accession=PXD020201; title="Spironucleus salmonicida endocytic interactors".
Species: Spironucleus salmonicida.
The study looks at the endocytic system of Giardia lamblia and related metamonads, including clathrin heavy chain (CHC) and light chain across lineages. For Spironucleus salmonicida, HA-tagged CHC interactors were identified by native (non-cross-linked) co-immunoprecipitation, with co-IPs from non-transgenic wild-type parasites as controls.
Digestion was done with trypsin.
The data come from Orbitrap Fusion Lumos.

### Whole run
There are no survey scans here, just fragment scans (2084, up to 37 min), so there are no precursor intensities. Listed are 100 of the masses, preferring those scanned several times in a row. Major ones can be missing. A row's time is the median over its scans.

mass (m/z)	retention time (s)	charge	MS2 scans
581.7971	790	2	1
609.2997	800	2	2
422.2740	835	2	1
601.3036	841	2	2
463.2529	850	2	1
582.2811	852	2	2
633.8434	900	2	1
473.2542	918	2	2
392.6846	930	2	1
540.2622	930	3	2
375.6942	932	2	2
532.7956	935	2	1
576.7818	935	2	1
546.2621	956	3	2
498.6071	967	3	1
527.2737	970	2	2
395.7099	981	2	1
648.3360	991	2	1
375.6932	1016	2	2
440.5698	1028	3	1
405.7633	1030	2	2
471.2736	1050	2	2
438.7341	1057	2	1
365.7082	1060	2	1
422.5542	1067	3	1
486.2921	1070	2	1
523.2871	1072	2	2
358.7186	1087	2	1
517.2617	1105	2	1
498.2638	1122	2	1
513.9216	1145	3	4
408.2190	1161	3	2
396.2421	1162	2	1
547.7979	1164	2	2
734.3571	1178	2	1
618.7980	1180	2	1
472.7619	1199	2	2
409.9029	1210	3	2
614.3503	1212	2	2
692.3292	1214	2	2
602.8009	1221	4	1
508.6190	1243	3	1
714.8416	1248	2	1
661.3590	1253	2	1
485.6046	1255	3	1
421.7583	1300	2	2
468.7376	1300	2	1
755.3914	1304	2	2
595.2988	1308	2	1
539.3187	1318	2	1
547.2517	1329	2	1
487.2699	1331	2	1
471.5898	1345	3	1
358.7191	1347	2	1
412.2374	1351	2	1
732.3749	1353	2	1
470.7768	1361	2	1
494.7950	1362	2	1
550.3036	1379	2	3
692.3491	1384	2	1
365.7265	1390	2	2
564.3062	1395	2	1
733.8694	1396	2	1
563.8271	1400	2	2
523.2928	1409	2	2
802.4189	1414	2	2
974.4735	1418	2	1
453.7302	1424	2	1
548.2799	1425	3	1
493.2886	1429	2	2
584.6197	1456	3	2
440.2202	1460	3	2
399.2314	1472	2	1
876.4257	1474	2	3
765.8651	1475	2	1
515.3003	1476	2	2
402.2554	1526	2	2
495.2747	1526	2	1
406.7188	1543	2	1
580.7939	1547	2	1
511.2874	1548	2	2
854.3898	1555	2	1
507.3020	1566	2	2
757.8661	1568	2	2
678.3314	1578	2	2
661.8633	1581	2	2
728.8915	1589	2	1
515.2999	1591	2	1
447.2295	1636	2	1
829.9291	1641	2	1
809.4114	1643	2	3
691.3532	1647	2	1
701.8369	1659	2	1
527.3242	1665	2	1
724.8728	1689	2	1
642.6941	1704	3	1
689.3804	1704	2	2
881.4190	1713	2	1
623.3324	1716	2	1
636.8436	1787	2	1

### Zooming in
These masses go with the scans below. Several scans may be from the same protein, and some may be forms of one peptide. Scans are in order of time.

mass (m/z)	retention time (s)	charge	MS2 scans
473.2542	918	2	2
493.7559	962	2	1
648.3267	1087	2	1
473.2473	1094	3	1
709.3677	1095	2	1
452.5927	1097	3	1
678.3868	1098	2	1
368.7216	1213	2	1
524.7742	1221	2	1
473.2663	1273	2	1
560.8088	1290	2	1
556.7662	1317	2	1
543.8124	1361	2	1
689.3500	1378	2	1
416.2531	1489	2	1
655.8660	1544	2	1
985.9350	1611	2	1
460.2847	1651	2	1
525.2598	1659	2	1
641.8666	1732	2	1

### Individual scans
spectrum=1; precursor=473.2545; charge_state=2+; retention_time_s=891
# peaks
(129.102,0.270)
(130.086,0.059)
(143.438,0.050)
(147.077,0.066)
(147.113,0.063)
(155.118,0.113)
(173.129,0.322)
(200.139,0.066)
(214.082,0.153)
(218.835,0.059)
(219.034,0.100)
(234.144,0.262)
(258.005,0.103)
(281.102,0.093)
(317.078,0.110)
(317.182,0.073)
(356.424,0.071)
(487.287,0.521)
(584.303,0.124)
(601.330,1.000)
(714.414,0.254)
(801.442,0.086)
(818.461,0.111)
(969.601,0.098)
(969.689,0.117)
Leading candidate: GSSINGPVSK
Confidence: 0.99
Also possible: n/a
Explained peaks: 147.113 -> y(1) +K, 234.144 -> y(2) +S, 487.287 -> y(5) +GPV, 601.330 -> y(6) +N, 714.414 -> y(7) +I, 801.442 -> y(8) +S, 129.102 -> y(1)-H2O, 130.086 -> y(1)-NH3, 584.303 -> y(6)-NH3, 214.082 -> b(3)-H2O

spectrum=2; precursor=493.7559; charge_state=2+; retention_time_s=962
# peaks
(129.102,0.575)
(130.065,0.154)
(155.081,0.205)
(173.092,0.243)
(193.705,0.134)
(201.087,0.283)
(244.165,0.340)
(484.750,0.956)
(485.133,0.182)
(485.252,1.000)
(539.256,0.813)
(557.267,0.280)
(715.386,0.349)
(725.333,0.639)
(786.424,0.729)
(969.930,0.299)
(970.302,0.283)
Leading candidate: EAAERWPK
Confidence: 0.99
Also possible: n/a
Explained peaks: 244.165 -> y(2) +PK, 715.386 -> y(5) +ERW, 786.424 -> y(6) +A, 201.087 -> b(2) +EA, 557.267 -> b(5) +AER, 129.102 -> y(1)-H2O, 539.256 -> b(5)-H2O, 725.333 -> b(6)-H2O, 173.092 -> a(2), 484.750 -> precursor-H2O++, 485.252 -> precursor-H2O++ 13C

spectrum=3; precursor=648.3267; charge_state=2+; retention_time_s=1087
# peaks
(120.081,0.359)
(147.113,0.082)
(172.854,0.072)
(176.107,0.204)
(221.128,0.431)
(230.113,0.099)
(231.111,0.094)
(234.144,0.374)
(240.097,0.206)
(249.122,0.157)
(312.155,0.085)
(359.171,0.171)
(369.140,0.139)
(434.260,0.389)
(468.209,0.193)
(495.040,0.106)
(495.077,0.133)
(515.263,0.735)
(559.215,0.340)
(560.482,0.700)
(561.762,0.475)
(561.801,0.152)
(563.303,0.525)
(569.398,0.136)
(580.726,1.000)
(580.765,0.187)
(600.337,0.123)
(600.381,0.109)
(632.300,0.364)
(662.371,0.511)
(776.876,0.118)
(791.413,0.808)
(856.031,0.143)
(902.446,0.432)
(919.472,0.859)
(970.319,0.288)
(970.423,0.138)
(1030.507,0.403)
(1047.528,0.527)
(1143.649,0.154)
Leading candidate: FTQQEVETVSK
Confidence: 0.99
Also possible: n/a
Explained peaks: 147.113 -> y(1) +K, 234.144 -> y(2) +S, 434.260 -> y(4) +TV, 563.303 -> y(5) +E, 662.371 -> y(6) +V, 791.413 -> y(7) +E, 919.472 -> y(8) +Q, 1047.528 -> y(9) +Q, 249.122 -> b(2) +FT, 902.446 -> y(8)-NH3, 1030.507 -> y(9)-NH3, 515.263 -> y(9)-H2O++, 231.111 -> b(2)-H2O, 359.171 -> b(3)-H2O, 221.128 -> a(2), 230.113 -> internal TQ, 120.081 -> immonium F

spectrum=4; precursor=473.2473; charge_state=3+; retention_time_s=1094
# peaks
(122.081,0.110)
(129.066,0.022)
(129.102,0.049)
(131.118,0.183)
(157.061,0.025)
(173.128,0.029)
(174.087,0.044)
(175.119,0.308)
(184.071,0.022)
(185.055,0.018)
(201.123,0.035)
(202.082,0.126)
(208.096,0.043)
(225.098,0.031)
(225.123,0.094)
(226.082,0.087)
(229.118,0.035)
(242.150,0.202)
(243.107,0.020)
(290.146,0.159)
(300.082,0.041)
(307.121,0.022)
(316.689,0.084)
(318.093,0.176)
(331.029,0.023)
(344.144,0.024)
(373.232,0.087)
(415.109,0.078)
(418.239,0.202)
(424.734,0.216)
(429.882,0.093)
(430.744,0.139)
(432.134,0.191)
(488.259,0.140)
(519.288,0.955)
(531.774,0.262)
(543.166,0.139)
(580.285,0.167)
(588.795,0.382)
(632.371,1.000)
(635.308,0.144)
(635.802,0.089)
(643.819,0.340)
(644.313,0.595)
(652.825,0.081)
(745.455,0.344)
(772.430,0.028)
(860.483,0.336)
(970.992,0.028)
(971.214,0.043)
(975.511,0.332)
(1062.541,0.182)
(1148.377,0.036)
Leading candidate: IQNSDDILTKDR
Confidence: 0.99
Also possible: n/a
Explained peaks: 175.119 -> y(1) +R, 290.146 -> y(2) +D, 418.239 -> y(3) +K, 519.288 -> y(4) +T, 632.371 -> y(5) +L, 316.689 -> y(5)++, 745.455 -> y(6) +I, 373.232 -> y(6)++, 860.483 -> y(7) +D, 430.744 -> y(7)++, 975.511 -> y(8) +D, 488.259 -> y(8)++, 1062.541 -> y(9) +S, 531.774 -> y(9)++, 588.795 -> y(10)++ +N, 652.825 -> y(11)++ +Q, 242.150 -> b(2) +IQ, 580.285 -> y(10)-NH3++, 643.819 -> y(11)-H2O++, 644.313 -> y(11)-NH3++, 225.123 -> b(2)-NH3, 174.087 -> internal NS-CO, 184.071 -> internal NS-H2O, 201.123 -> internal DI-CO, 202.082 -> internal NS, 229.118 -> internal DI, 243.107 -> internal QN, 300.082 -> internal SDD-H2O, 318.093 -> internal SDD, 344.144 -> internal DDI, 432.134 -> internal NSDD

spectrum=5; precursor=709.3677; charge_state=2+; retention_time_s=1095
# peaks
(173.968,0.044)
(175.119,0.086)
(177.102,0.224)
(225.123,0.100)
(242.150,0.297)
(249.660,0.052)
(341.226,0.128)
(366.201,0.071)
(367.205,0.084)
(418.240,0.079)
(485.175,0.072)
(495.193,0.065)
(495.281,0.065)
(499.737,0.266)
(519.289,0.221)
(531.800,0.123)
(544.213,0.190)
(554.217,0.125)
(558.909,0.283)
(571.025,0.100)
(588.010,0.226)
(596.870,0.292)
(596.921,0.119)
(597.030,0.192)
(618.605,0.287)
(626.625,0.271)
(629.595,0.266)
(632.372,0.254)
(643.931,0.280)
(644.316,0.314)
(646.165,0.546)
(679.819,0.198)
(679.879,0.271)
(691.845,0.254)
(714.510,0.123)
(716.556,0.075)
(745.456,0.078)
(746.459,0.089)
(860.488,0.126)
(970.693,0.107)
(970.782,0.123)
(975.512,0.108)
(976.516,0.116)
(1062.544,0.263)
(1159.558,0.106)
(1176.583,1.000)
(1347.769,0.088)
The same neutral mass as scan 4, in a different charge state and at about the same time. The peaks in common include scan 4's y(1), y(3), y(4), y(5), y(6), y(7), y(8) and y(9).
Leading candidate: IQNSDDILTKDR
Confidence: 0.99
Also possible: n/a
Explained peaks: 175.119 -> y(1) +R, 418.240 -> y(3) +KD, 519.289 -> y(4) +T, 632.372 -> y(5) +L, 745.456 -> y(6) +I, 860.488 -> y(7) +D, 975.512 -> y(8) +D, 1062.544 -> y(9) +S, 1176.583 -> y(10) +N, 242.150 -> b(2) +IQ, 1159.558 -> y(10)-NH3, 644.316 -> y(11)-NH3++, 225.123 -> b(2)-NH3, 976.516 -> y(8) 13C

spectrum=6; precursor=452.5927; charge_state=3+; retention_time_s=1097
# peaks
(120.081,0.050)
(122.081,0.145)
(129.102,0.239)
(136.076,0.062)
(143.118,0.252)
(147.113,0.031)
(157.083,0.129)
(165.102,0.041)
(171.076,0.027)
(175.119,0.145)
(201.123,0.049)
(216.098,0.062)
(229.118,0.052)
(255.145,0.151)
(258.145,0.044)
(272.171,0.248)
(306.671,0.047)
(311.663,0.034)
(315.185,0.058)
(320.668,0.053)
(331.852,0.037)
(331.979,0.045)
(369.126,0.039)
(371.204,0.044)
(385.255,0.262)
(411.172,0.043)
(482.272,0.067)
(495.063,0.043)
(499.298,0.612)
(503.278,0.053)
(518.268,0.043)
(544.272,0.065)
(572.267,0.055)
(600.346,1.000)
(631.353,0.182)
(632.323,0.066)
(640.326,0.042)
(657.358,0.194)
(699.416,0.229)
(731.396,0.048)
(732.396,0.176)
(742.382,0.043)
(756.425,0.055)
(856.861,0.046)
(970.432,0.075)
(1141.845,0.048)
Leading candidate: IKEQSAVTNLPR
Confidence: 0.98
Also possible: n/a
Explained peaks: 175.119 -> y(1) +R, 272.171 -> y(2) +P, 385.255 -> y(3) +L, 499.298 -> y(4) +N, 600.346 -> y(5) +T, 699.416 -> y(6) +V, 657.358 -> b(6), 756.425 -> b(7) +V, 255.145 -> y(2)-NH3, 482.272 -> y(4)-NH3, 640.326 -> b(6)-NH3, 320.668 -> b(6)-NH3++, 201.123 -> internal VT, 216.098 -> internal QS, 258.145 -> internal KE

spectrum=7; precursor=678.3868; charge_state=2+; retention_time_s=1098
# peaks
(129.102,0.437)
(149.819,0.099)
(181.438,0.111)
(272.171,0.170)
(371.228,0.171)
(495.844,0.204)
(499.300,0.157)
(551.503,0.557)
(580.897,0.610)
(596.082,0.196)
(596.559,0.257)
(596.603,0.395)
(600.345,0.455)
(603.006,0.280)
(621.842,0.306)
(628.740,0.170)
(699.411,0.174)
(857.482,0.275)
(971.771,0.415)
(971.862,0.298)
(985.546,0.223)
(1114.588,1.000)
Same neutral mass as scan 6, in a different charge state and at about the same time. The peaks in common include that scan's y(2), y(4), y(5) and y(6).
Leading candidate: IKEQSAVTNLPR
Confidence: 0.99
Also possible: n/a
Explained peaks: 272.171 -> y(2) +PR, 499.300 -> y(4) +NL, 600.345 -> y(5) +T, 699.411 -> y(6) +V, 985.546 -> y(9) +QSA, 1114.588 -> y(10) +E, 621.842 -> y(11)++ +K, 371.228 -> b(3) +IKE, 857.482 -> b(8)

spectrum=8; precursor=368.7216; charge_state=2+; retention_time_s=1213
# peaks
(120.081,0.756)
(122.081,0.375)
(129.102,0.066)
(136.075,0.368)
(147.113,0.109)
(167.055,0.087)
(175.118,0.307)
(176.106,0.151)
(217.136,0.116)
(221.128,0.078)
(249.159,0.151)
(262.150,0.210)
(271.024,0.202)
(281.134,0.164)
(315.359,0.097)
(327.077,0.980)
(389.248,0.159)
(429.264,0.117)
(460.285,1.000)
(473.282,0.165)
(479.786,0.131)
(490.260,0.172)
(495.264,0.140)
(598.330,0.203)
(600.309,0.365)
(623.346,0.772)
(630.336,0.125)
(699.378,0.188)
Leading candidate: no peptide assigned

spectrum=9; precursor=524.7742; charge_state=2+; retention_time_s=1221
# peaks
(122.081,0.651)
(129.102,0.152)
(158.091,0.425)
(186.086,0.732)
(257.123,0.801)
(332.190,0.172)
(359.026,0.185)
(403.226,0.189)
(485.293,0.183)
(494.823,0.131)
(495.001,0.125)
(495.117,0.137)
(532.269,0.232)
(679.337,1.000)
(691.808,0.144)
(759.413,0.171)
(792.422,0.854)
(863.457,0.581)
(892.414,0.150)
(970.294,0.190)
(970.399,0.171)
Leading candidate: NAAIFEAQGK
Confidence: 0.99
Also possible: n/a
Explained peaks: 332.190 -> y(3) +QGK, 403.226 -> y(4) +A, 532.269 -> y(5) +E, 679.337 -> y(6) +F, 792.422 -> y(7) +I, 863.457 -> y(8) +A, 186.086 -> b(2) +NA, 257.123 -> b(3) +A, 129.102 -> y(1)-H2O, 158.091 -> a(2)

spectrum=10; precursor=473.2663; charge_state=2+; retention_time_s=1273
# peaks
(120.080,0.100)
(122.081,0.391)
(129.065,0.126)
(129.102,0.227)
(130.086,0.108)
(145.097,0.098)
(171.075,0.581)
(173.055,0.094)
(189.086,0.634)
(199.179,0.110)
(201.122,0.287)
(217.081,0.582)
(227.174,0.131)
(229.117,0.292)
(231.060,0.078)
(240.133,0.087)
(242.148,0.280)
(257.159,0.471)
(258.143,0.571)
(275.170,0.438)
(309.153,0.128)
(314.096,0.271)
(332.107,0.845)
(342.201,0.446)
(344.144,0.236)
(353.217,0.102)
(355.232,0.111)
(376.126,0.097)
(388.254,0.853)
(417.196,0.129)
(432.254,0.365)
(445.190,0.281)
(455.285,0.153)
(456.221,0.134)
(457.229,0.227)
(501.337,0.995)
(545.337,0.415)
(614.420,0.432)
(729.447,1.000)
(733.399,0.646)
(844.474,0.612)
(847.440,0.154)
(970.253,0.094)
Leading candidate: TDDIILQK
Confidence: 0.99
Also possible: n/a
Explained peaks: 275.170 -> y(2) +QK, 388.254 -> y(3) +L, 501.337 -> y(4) +I, 614.420 -> y(5) +I, 729.447 -> y(6) +D, 844.474 -> y(7) +D, 217.081 -> b(2) +TD, 332.107 -> b(3) +D, 445.190 -> b(4) +I, 129.102 -> y(1)-H2O, 130.086 -> y(1)-NH3, 257.159 -> y(2)-H2O, 258.143 -> y(2)-NH3, 314.096 -> b(3)-H2O, 189.086 -> a(2), 417.196 -> a(4), 199.179 -> internal II-CO, 201.122 -> internal DI-CO, 227.174 -> internal II, 229.117 -> internal DI, 231.060 -> internal DD, 242.148 -> internal LQ, 342.201 -> internal DII, 344.144 -> internal DDI, 355.232 -> internal ILQ, 455.285 -> internal DIIL, 457.229 -> internal DDII
Probably co-isolated: VNGMLAVSR, 2+, precursor 473.76. Ions: 432.254 -> y(4), 545.337 -> y(5), 733.399 -> y(7), 847.440 -> y(8)

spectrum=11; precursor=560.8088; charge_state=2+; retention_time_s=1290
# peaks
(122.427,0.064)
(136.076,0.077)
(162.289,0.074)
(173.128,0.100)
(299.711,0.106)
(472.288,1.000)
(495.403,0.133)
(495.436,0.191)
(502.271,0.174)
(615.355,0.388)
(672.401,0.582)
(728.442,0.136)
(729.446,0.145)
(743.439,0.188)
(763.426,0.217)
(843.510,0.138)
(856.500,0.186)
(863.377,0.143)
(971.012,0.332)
Leading candidate: YTQLINNVR
Confidence: 0.99
Also possible: n/a
Explained peaks: 502.271 -> y(4), 615.355 -> y(5) +I, 728.442 -> y(6) +L, 856.500 -> y(7) +Q, 136.076 -> immonium Y

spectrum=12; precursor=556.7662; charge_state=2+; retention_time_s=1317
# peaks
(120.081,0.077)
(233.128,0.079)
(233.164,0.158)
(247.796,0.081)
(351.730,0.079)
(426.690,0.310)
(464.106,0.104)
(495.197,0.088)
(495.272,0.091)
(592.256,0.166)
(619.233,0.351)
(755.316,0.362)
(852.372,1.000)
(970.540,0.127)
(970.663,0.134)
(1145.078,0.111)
Leading candidate: IFPYENDSK
Confidence: 0.90
Also possible: n/a
Explained peaks: 592.256 -> y(5), 755.316 -> y(6) +Y, 852.372 -> y(7) +P, 426.690 -> y(7)++, 233.164 -> a(2), 619.233 -> internal PYEND, 120.081 -> immonium F

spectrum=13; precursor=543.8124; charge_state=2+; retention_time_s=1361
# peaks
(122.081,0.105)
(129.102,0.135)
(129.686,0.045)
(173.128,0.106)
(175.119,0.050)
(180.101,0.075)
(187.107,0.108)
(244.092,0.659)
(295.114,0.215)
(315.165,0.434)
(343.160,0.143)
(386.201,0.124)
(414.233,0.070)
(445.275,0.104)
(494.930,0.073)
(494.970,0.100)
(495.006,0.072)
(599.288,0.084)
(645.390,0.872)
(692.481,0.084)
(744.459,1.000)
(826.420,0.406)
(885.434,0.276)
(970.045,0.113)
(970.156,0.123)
Leading candidate: AGDVVTVNALK
Confidence: 0.90
Also possible: n/a
Explained peaks: 445.275 -> y(4), 645.390 -> y(6) +TV, 744.459 -> y(7) +V, 244.092 -> b(3) +AGD, 343.160 -> b(4) +V, 129.102 -> y(1)-H2O, 315.165 -> a(4), 386.201 -> internal TVNA, 414.233 -> internal VTVN

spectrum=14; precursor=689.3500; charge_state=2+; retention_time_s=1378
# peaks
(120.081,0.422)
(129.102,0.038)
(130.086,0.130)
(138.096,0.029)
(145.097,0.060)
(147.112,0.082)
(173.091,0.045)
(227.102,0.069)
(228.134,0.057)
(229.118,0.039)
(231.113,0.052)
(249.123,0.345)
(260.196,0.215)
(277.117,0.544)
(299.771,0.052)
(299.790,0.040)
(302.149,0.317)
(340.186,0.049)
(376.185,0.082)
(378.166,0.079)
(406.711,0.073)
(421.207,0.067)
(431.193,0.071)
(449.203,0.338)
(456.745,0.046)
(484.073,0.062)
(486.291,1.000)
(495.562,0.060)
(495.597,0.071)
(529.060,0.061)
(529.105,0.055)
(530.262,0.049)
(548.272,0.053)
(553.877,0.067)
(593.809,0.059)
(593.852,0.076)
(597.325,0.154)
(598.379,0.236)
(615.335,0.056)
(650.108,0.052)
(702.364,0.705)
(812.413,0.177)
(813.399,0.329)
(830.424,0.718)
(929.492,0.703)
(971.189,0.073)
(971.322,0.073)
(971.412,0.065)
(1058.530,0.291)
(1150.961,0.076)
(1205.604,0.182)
Leading candidate: ATFEVQSEPEIK
Confidence: 0.99
Also possible: n/a
Explained peaks: 147.112 -> y(1) +K, 260.196 -> y(2) +I, 486.291 -> y(4) +PE, 615.335 -> y(5) +E, 702.364 -> y(6) +S, 830.424 -> y(7) +Q, 929.492 -> y(8) +V, 1058.530 -> y(9) +E, 1205.604 -> y(10) +F, 173.091 -> b(2) +AT, 449.203 -> b(4) +FE, 548.272 -> b(5) +V, 129.102 -> y(1)-H2O, 130.086 -> y(1)-NH3, 597.325 -> y(5)-H2O, 812.413 -> y(7)-H2O, 813.399 -> y(7)-NH3, 406.711 -> y(7)-H2O++, 302.149 -> b(3)-H2O, 431.193 -> b(4)-H2O, 530.262 -> b(5)-H2O, 145.097 -> a(2), 421.207 -> a(4), 227.102 -> internal EP, 228.134 -> internal VQ, 229.118 -> internal EV, 231.113 -> internal TF-H2O, 249.123 -> internal TF, 277.117 -> internal FE, 340.186 -> internal PEI, 376.185 -> internal FEV, 378.166 -> internal TFE, 120.081 -> immonium F

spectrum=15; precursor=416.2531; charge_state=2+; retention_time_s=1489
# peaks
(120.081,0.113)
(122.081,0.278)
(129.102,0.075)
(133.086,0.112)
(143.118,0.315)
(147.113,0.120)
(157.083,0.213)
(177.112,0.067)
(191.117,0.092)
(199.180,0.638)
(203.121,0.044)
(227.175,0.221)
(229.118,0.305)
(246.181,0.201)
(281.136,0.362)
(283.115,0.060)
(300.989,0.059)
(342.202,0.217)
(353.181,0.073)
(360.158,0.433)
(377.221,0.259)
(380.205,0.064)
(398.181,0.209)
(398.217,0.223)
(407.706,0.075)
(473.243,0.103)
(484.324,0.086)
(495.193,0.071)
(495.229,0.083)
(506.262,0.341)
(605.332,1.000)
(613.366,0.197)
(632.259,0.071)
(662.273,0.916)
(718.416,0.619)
Leading candidate: ILVEMVK
Confidence: 0.99
Also possible: n/a
Explained peaks: 147.113 -> y(1) +K, 246.181 -> y(2) +V, 377.221 -> y(3) +M, 506.262 -> y(4) +E, 605.332 -> y(5) +V, 718.416 -> y(6) +L, 227.175 -> b(2) +IL, 129.102 -> y(1)-H2O, 199.180 -> a(2), 229.118 -> internal VE, 342.202 -> internal LVE, 360.158 -> internal VEM, 473.243 -> internal LVEM

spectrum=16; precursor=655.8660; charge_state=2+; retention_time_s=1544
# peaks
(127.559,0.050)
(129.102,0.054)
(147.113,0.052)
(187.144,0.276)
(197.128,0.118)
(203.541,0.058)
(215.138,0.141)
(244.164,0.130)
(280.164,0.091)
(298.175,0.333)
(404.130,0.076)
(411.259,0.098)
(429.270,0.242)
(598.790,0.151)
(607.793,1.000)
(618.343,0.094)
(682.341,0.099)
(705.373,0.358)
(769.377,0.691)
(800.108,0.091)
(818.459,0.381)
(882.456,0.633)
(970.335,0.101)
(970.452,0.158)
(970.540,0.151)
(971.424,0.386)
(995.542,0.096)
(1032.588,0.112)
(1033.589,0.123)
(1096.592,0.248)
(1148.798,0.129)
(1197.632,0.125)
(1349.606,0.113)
Leading candidate: ITTLLSSM[Oxidation]SLTK
Confidence: 0.99
Also possible: n/a
Explained peaks: 147.113 -> y(1) +K, 682.341 -> y(6), 769.377 -> y(7) +S, 882.456 -> y(8) +L, 995.542 -> y(9) +L, 1096.592 -> y(10) +T, 1197.632 -> y(11) +T, 215.138 -> b(2) +IT, 429.270 -> b(4) +TL, 129.102 -> y(1)-H2O, 618.343 -> y(6)-CH4SO, 705.373 -> y(7)-CH4SO, 818.459 -> y(8)-CH4SO, 1032.588 -> y(10)-CH4SO, 197.128 -> b(2)-H2O, 298.175 -> b(3)-H2O, 411.259 -> b(4)-H2O, 187.144 -> a(2), 1033.589 -> y(10)-CH4SO 13C

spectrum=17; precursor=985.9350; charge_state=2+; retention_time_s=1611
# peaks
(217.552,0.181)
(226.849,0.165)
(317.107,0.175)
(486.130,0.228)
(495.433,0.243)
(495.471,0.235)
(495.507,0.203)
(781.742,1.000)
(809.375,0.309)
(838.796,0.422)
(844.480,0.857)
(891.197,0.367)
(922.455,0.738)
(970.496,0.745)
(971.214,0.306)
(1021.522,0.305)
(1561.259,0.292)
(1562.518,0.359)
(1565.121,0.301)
Leading candidate: SDNLEM[Oxidation]DEVIQDYVER
Confidence: 0.90
Also possible: n/a
Explained peaks: 809.375 -> y(6), 922.455 -> y(7) +I, 1021.522 -> y(8) +V, 317.107 -> b(3) +SDN

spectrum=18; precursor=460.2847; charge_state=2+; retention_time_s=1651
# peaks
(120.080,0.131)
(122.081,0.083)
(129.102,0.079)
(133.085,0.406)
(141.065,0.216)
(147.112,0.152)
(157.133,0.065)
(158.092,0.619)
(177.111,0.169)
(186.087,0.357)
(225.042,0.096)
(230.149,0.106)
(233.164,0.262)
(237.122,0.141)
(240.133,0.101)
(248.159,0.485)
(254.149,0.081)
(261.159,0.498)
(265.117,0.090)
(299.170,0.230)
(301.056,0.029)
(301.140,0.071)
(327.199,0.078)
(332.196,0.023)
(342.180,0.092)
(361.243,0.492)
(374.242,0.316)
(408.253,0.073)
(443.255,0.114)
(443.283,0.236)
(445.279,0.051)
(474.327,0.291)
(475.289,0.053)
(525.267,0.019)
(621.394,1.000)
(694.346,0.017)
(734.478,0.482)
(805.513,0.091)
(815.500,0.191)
Leading candidate: NAIFIITK
Confidence: 0.99
Also possible: n/a
Explained peaks: 147.112 -> y(1) +K, 248.159 -> y(2) +T, 361.243 -> y(3) +I, 474.327 -> y(4) +I, 621.394 -> y(5) +F, 734.478 -> y(6) +I, 805.513 -> y(7) +A, 186.087 -> b(2) +NA, 299.170 -> b(3) +I, 129.102 -> y(1)-H2O, 230.149 -> y(2)-H2O, 158.092 -> a(2), 233.164 -> internal IF-CO, 261.159 -> internal IF, 332.196 -> internal AIF, 374.242 -> internal IFI, 445.279 -> internal AIFI, 475.289 -> internal FIIT, 120.080 -> immonium F

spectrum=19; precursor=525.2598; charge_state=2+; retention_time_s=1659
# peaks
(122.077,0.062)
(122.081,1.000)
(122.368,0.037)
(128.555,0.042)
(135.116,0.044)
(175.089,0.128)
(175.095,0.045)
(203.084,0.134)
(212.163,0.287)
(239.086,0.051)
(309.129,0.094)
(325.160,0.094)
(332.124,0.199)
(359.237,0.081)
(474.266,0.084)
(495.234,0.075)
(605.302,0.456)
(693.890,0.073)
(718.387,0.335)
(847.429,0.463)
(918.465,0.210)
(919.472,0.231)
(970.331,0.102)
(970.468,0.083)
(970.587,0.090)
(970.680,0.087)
Leading candidate: MAELMDLAR
Confidence: 0.99
Also possible: n/a
Explained peaks: 359.237 -> y(3) +LAR, 474.266 -> y(4) +D, 605.302 -> y(5) +M, 718.387 -> y(6) +L, 847.429 -> y(7) +E, 918.465 -> y(8) +A, 203.084 -> b(2) +MA, 332.124 -> b(3) +E, 175.089 -> a(2), 919.472 -> y(8) 13C

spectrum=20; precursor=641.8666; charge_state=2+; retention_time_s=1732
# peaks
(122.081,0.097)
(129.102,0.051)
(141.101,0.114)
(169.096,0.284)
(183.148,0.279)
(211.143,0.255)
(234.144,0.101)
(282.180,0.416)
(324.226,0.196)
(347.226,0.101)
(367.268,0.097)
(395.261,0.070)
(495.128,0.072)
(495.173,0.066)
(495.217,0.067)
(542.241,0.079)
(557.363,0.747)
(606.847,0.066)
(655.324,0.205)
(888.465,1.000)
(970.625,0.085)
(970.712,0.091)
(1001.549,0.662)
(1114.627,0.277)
Leading candidate: APLITDDPLLSK
Confidence: 0.99
Also possible: n/a
Explained peaks: 234.144 -> y(2) +SK, 347.226 -> y(3) +L, 557.363 -> y(5) +PL, 888.465 -> y(8) +TDD, 1001.549 -> y(9) +I, 1114.627 -> y(10) +L, 169.096 -> b(2) +AP, 282.180 -> b(3) +L, 395.261 -> b(4) +I, 129.102 -> y(1)-H2O, 141.101 -> a(2), 367.268 -> a(4), 183.148 -> internal PL-CO, 211.143 -> internal PL, 324.226 -> internal PLI, 655.324 -> internal PLITDD

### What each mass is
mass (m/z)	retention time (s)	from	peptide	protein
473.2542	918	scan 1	GSSINGPVSK	Large ribosomal subunit protein uL14 (V6LVI2)
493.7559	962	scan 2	EAAERWPK	Large ribosomal subunit protein uL14 (V6LVI2)
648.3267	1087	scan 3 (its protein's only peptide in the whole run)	FTQQEVETVSK	Ankyrin repeat-containing protein (V6LT72) (rests on one peptide)
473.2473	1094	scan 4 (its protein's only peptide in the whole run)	IQNSDDILTKDR	Uncharacterized protein (A0A9P8LNQ5) (rests on one peptide)
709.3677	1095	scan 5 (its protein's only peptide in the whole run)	IQNSDDILTKDR	Uncharacterized protein (A0A9P8LNQ5) (rests on one peptide)
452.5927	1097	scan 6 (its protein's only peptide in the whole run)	IKEQSAVTNLPR	Uncharacterized protein (V6LLT8) (rests on one peptide)
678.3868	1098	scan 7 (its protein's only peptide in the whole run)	IKEQSAVTNLPR	Uncharacterized protein (V6LLT8) (rests on one peptide)
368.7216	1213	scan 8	unknown	-
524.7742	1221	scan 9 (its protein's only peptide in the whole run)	NAAIFEAQGK	malate dehydrogenase (K7RUK8) (rests on one peptide)
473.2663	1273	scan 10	TDDIILQK	Methyltransferase domain-containing protein (V6LT42)
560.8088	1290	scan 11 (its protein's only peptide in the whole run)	YTQLINNVR	Uncharacterized protein (V6LX59) (rests on one peptide)
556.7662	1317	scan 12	IFPYENDSK	Methyltransferase domain-containing protein (V6LT42)
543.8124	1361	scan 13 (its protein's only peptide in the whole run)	AGDVVTVNALK	FeFe-hydrogenase assembly protein HydF (K7R5E8) (rests on one peptide)
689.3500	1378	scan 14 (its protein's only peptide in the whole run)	ATFEVQSEPEIK	Ankyrin repeat-containing protein (V6LPW4) (rests on one peptide)
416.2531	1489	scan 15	ILVEMVK	RNA methylase (V6LJ14)
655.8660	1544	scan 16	ITTLLSSM[Oxidation]SLTK	RNA methylase (V6LJ14)
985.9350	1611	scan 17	SDNLEM[Oxidation]DEVIQDYVER	CHY and RING-type zinc-finger domain-containing protein (A0A9P8LNJ6)
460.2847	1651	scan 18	NAIFIITK	Methyltransferase domain-containing protein (V6LT42)
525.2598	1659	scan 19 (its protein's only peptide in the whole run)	MAELMDLAR	Flagellar outer dynein arm-docking complex protein (V6LAU6) (rests on one peptide)
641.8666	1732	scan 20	APLITDDPLLSK	Methyltransferase domain-containing protein (V6LT42)

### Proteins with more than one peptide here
- Scans 1 and 2: 2 peptides of Large ribosomal subunit protein uL14 (SS50377_11217, V6LVI2). These scans cover residues 115-132 of its 141 residues.
- Scans 10, 12, 18 and 20: 4 peptides of Methyltransferase domain-containing protein (SS50377_12219, V6LT42). These scans cover residues 52-80 and 153-160 of its 379 residues.
- Scans 15 and 16: 2 peptides of RNA methylase (SS50377_16709, V6LJ14). These scans cover residues 78-89 and 383-389 of its 422 residues.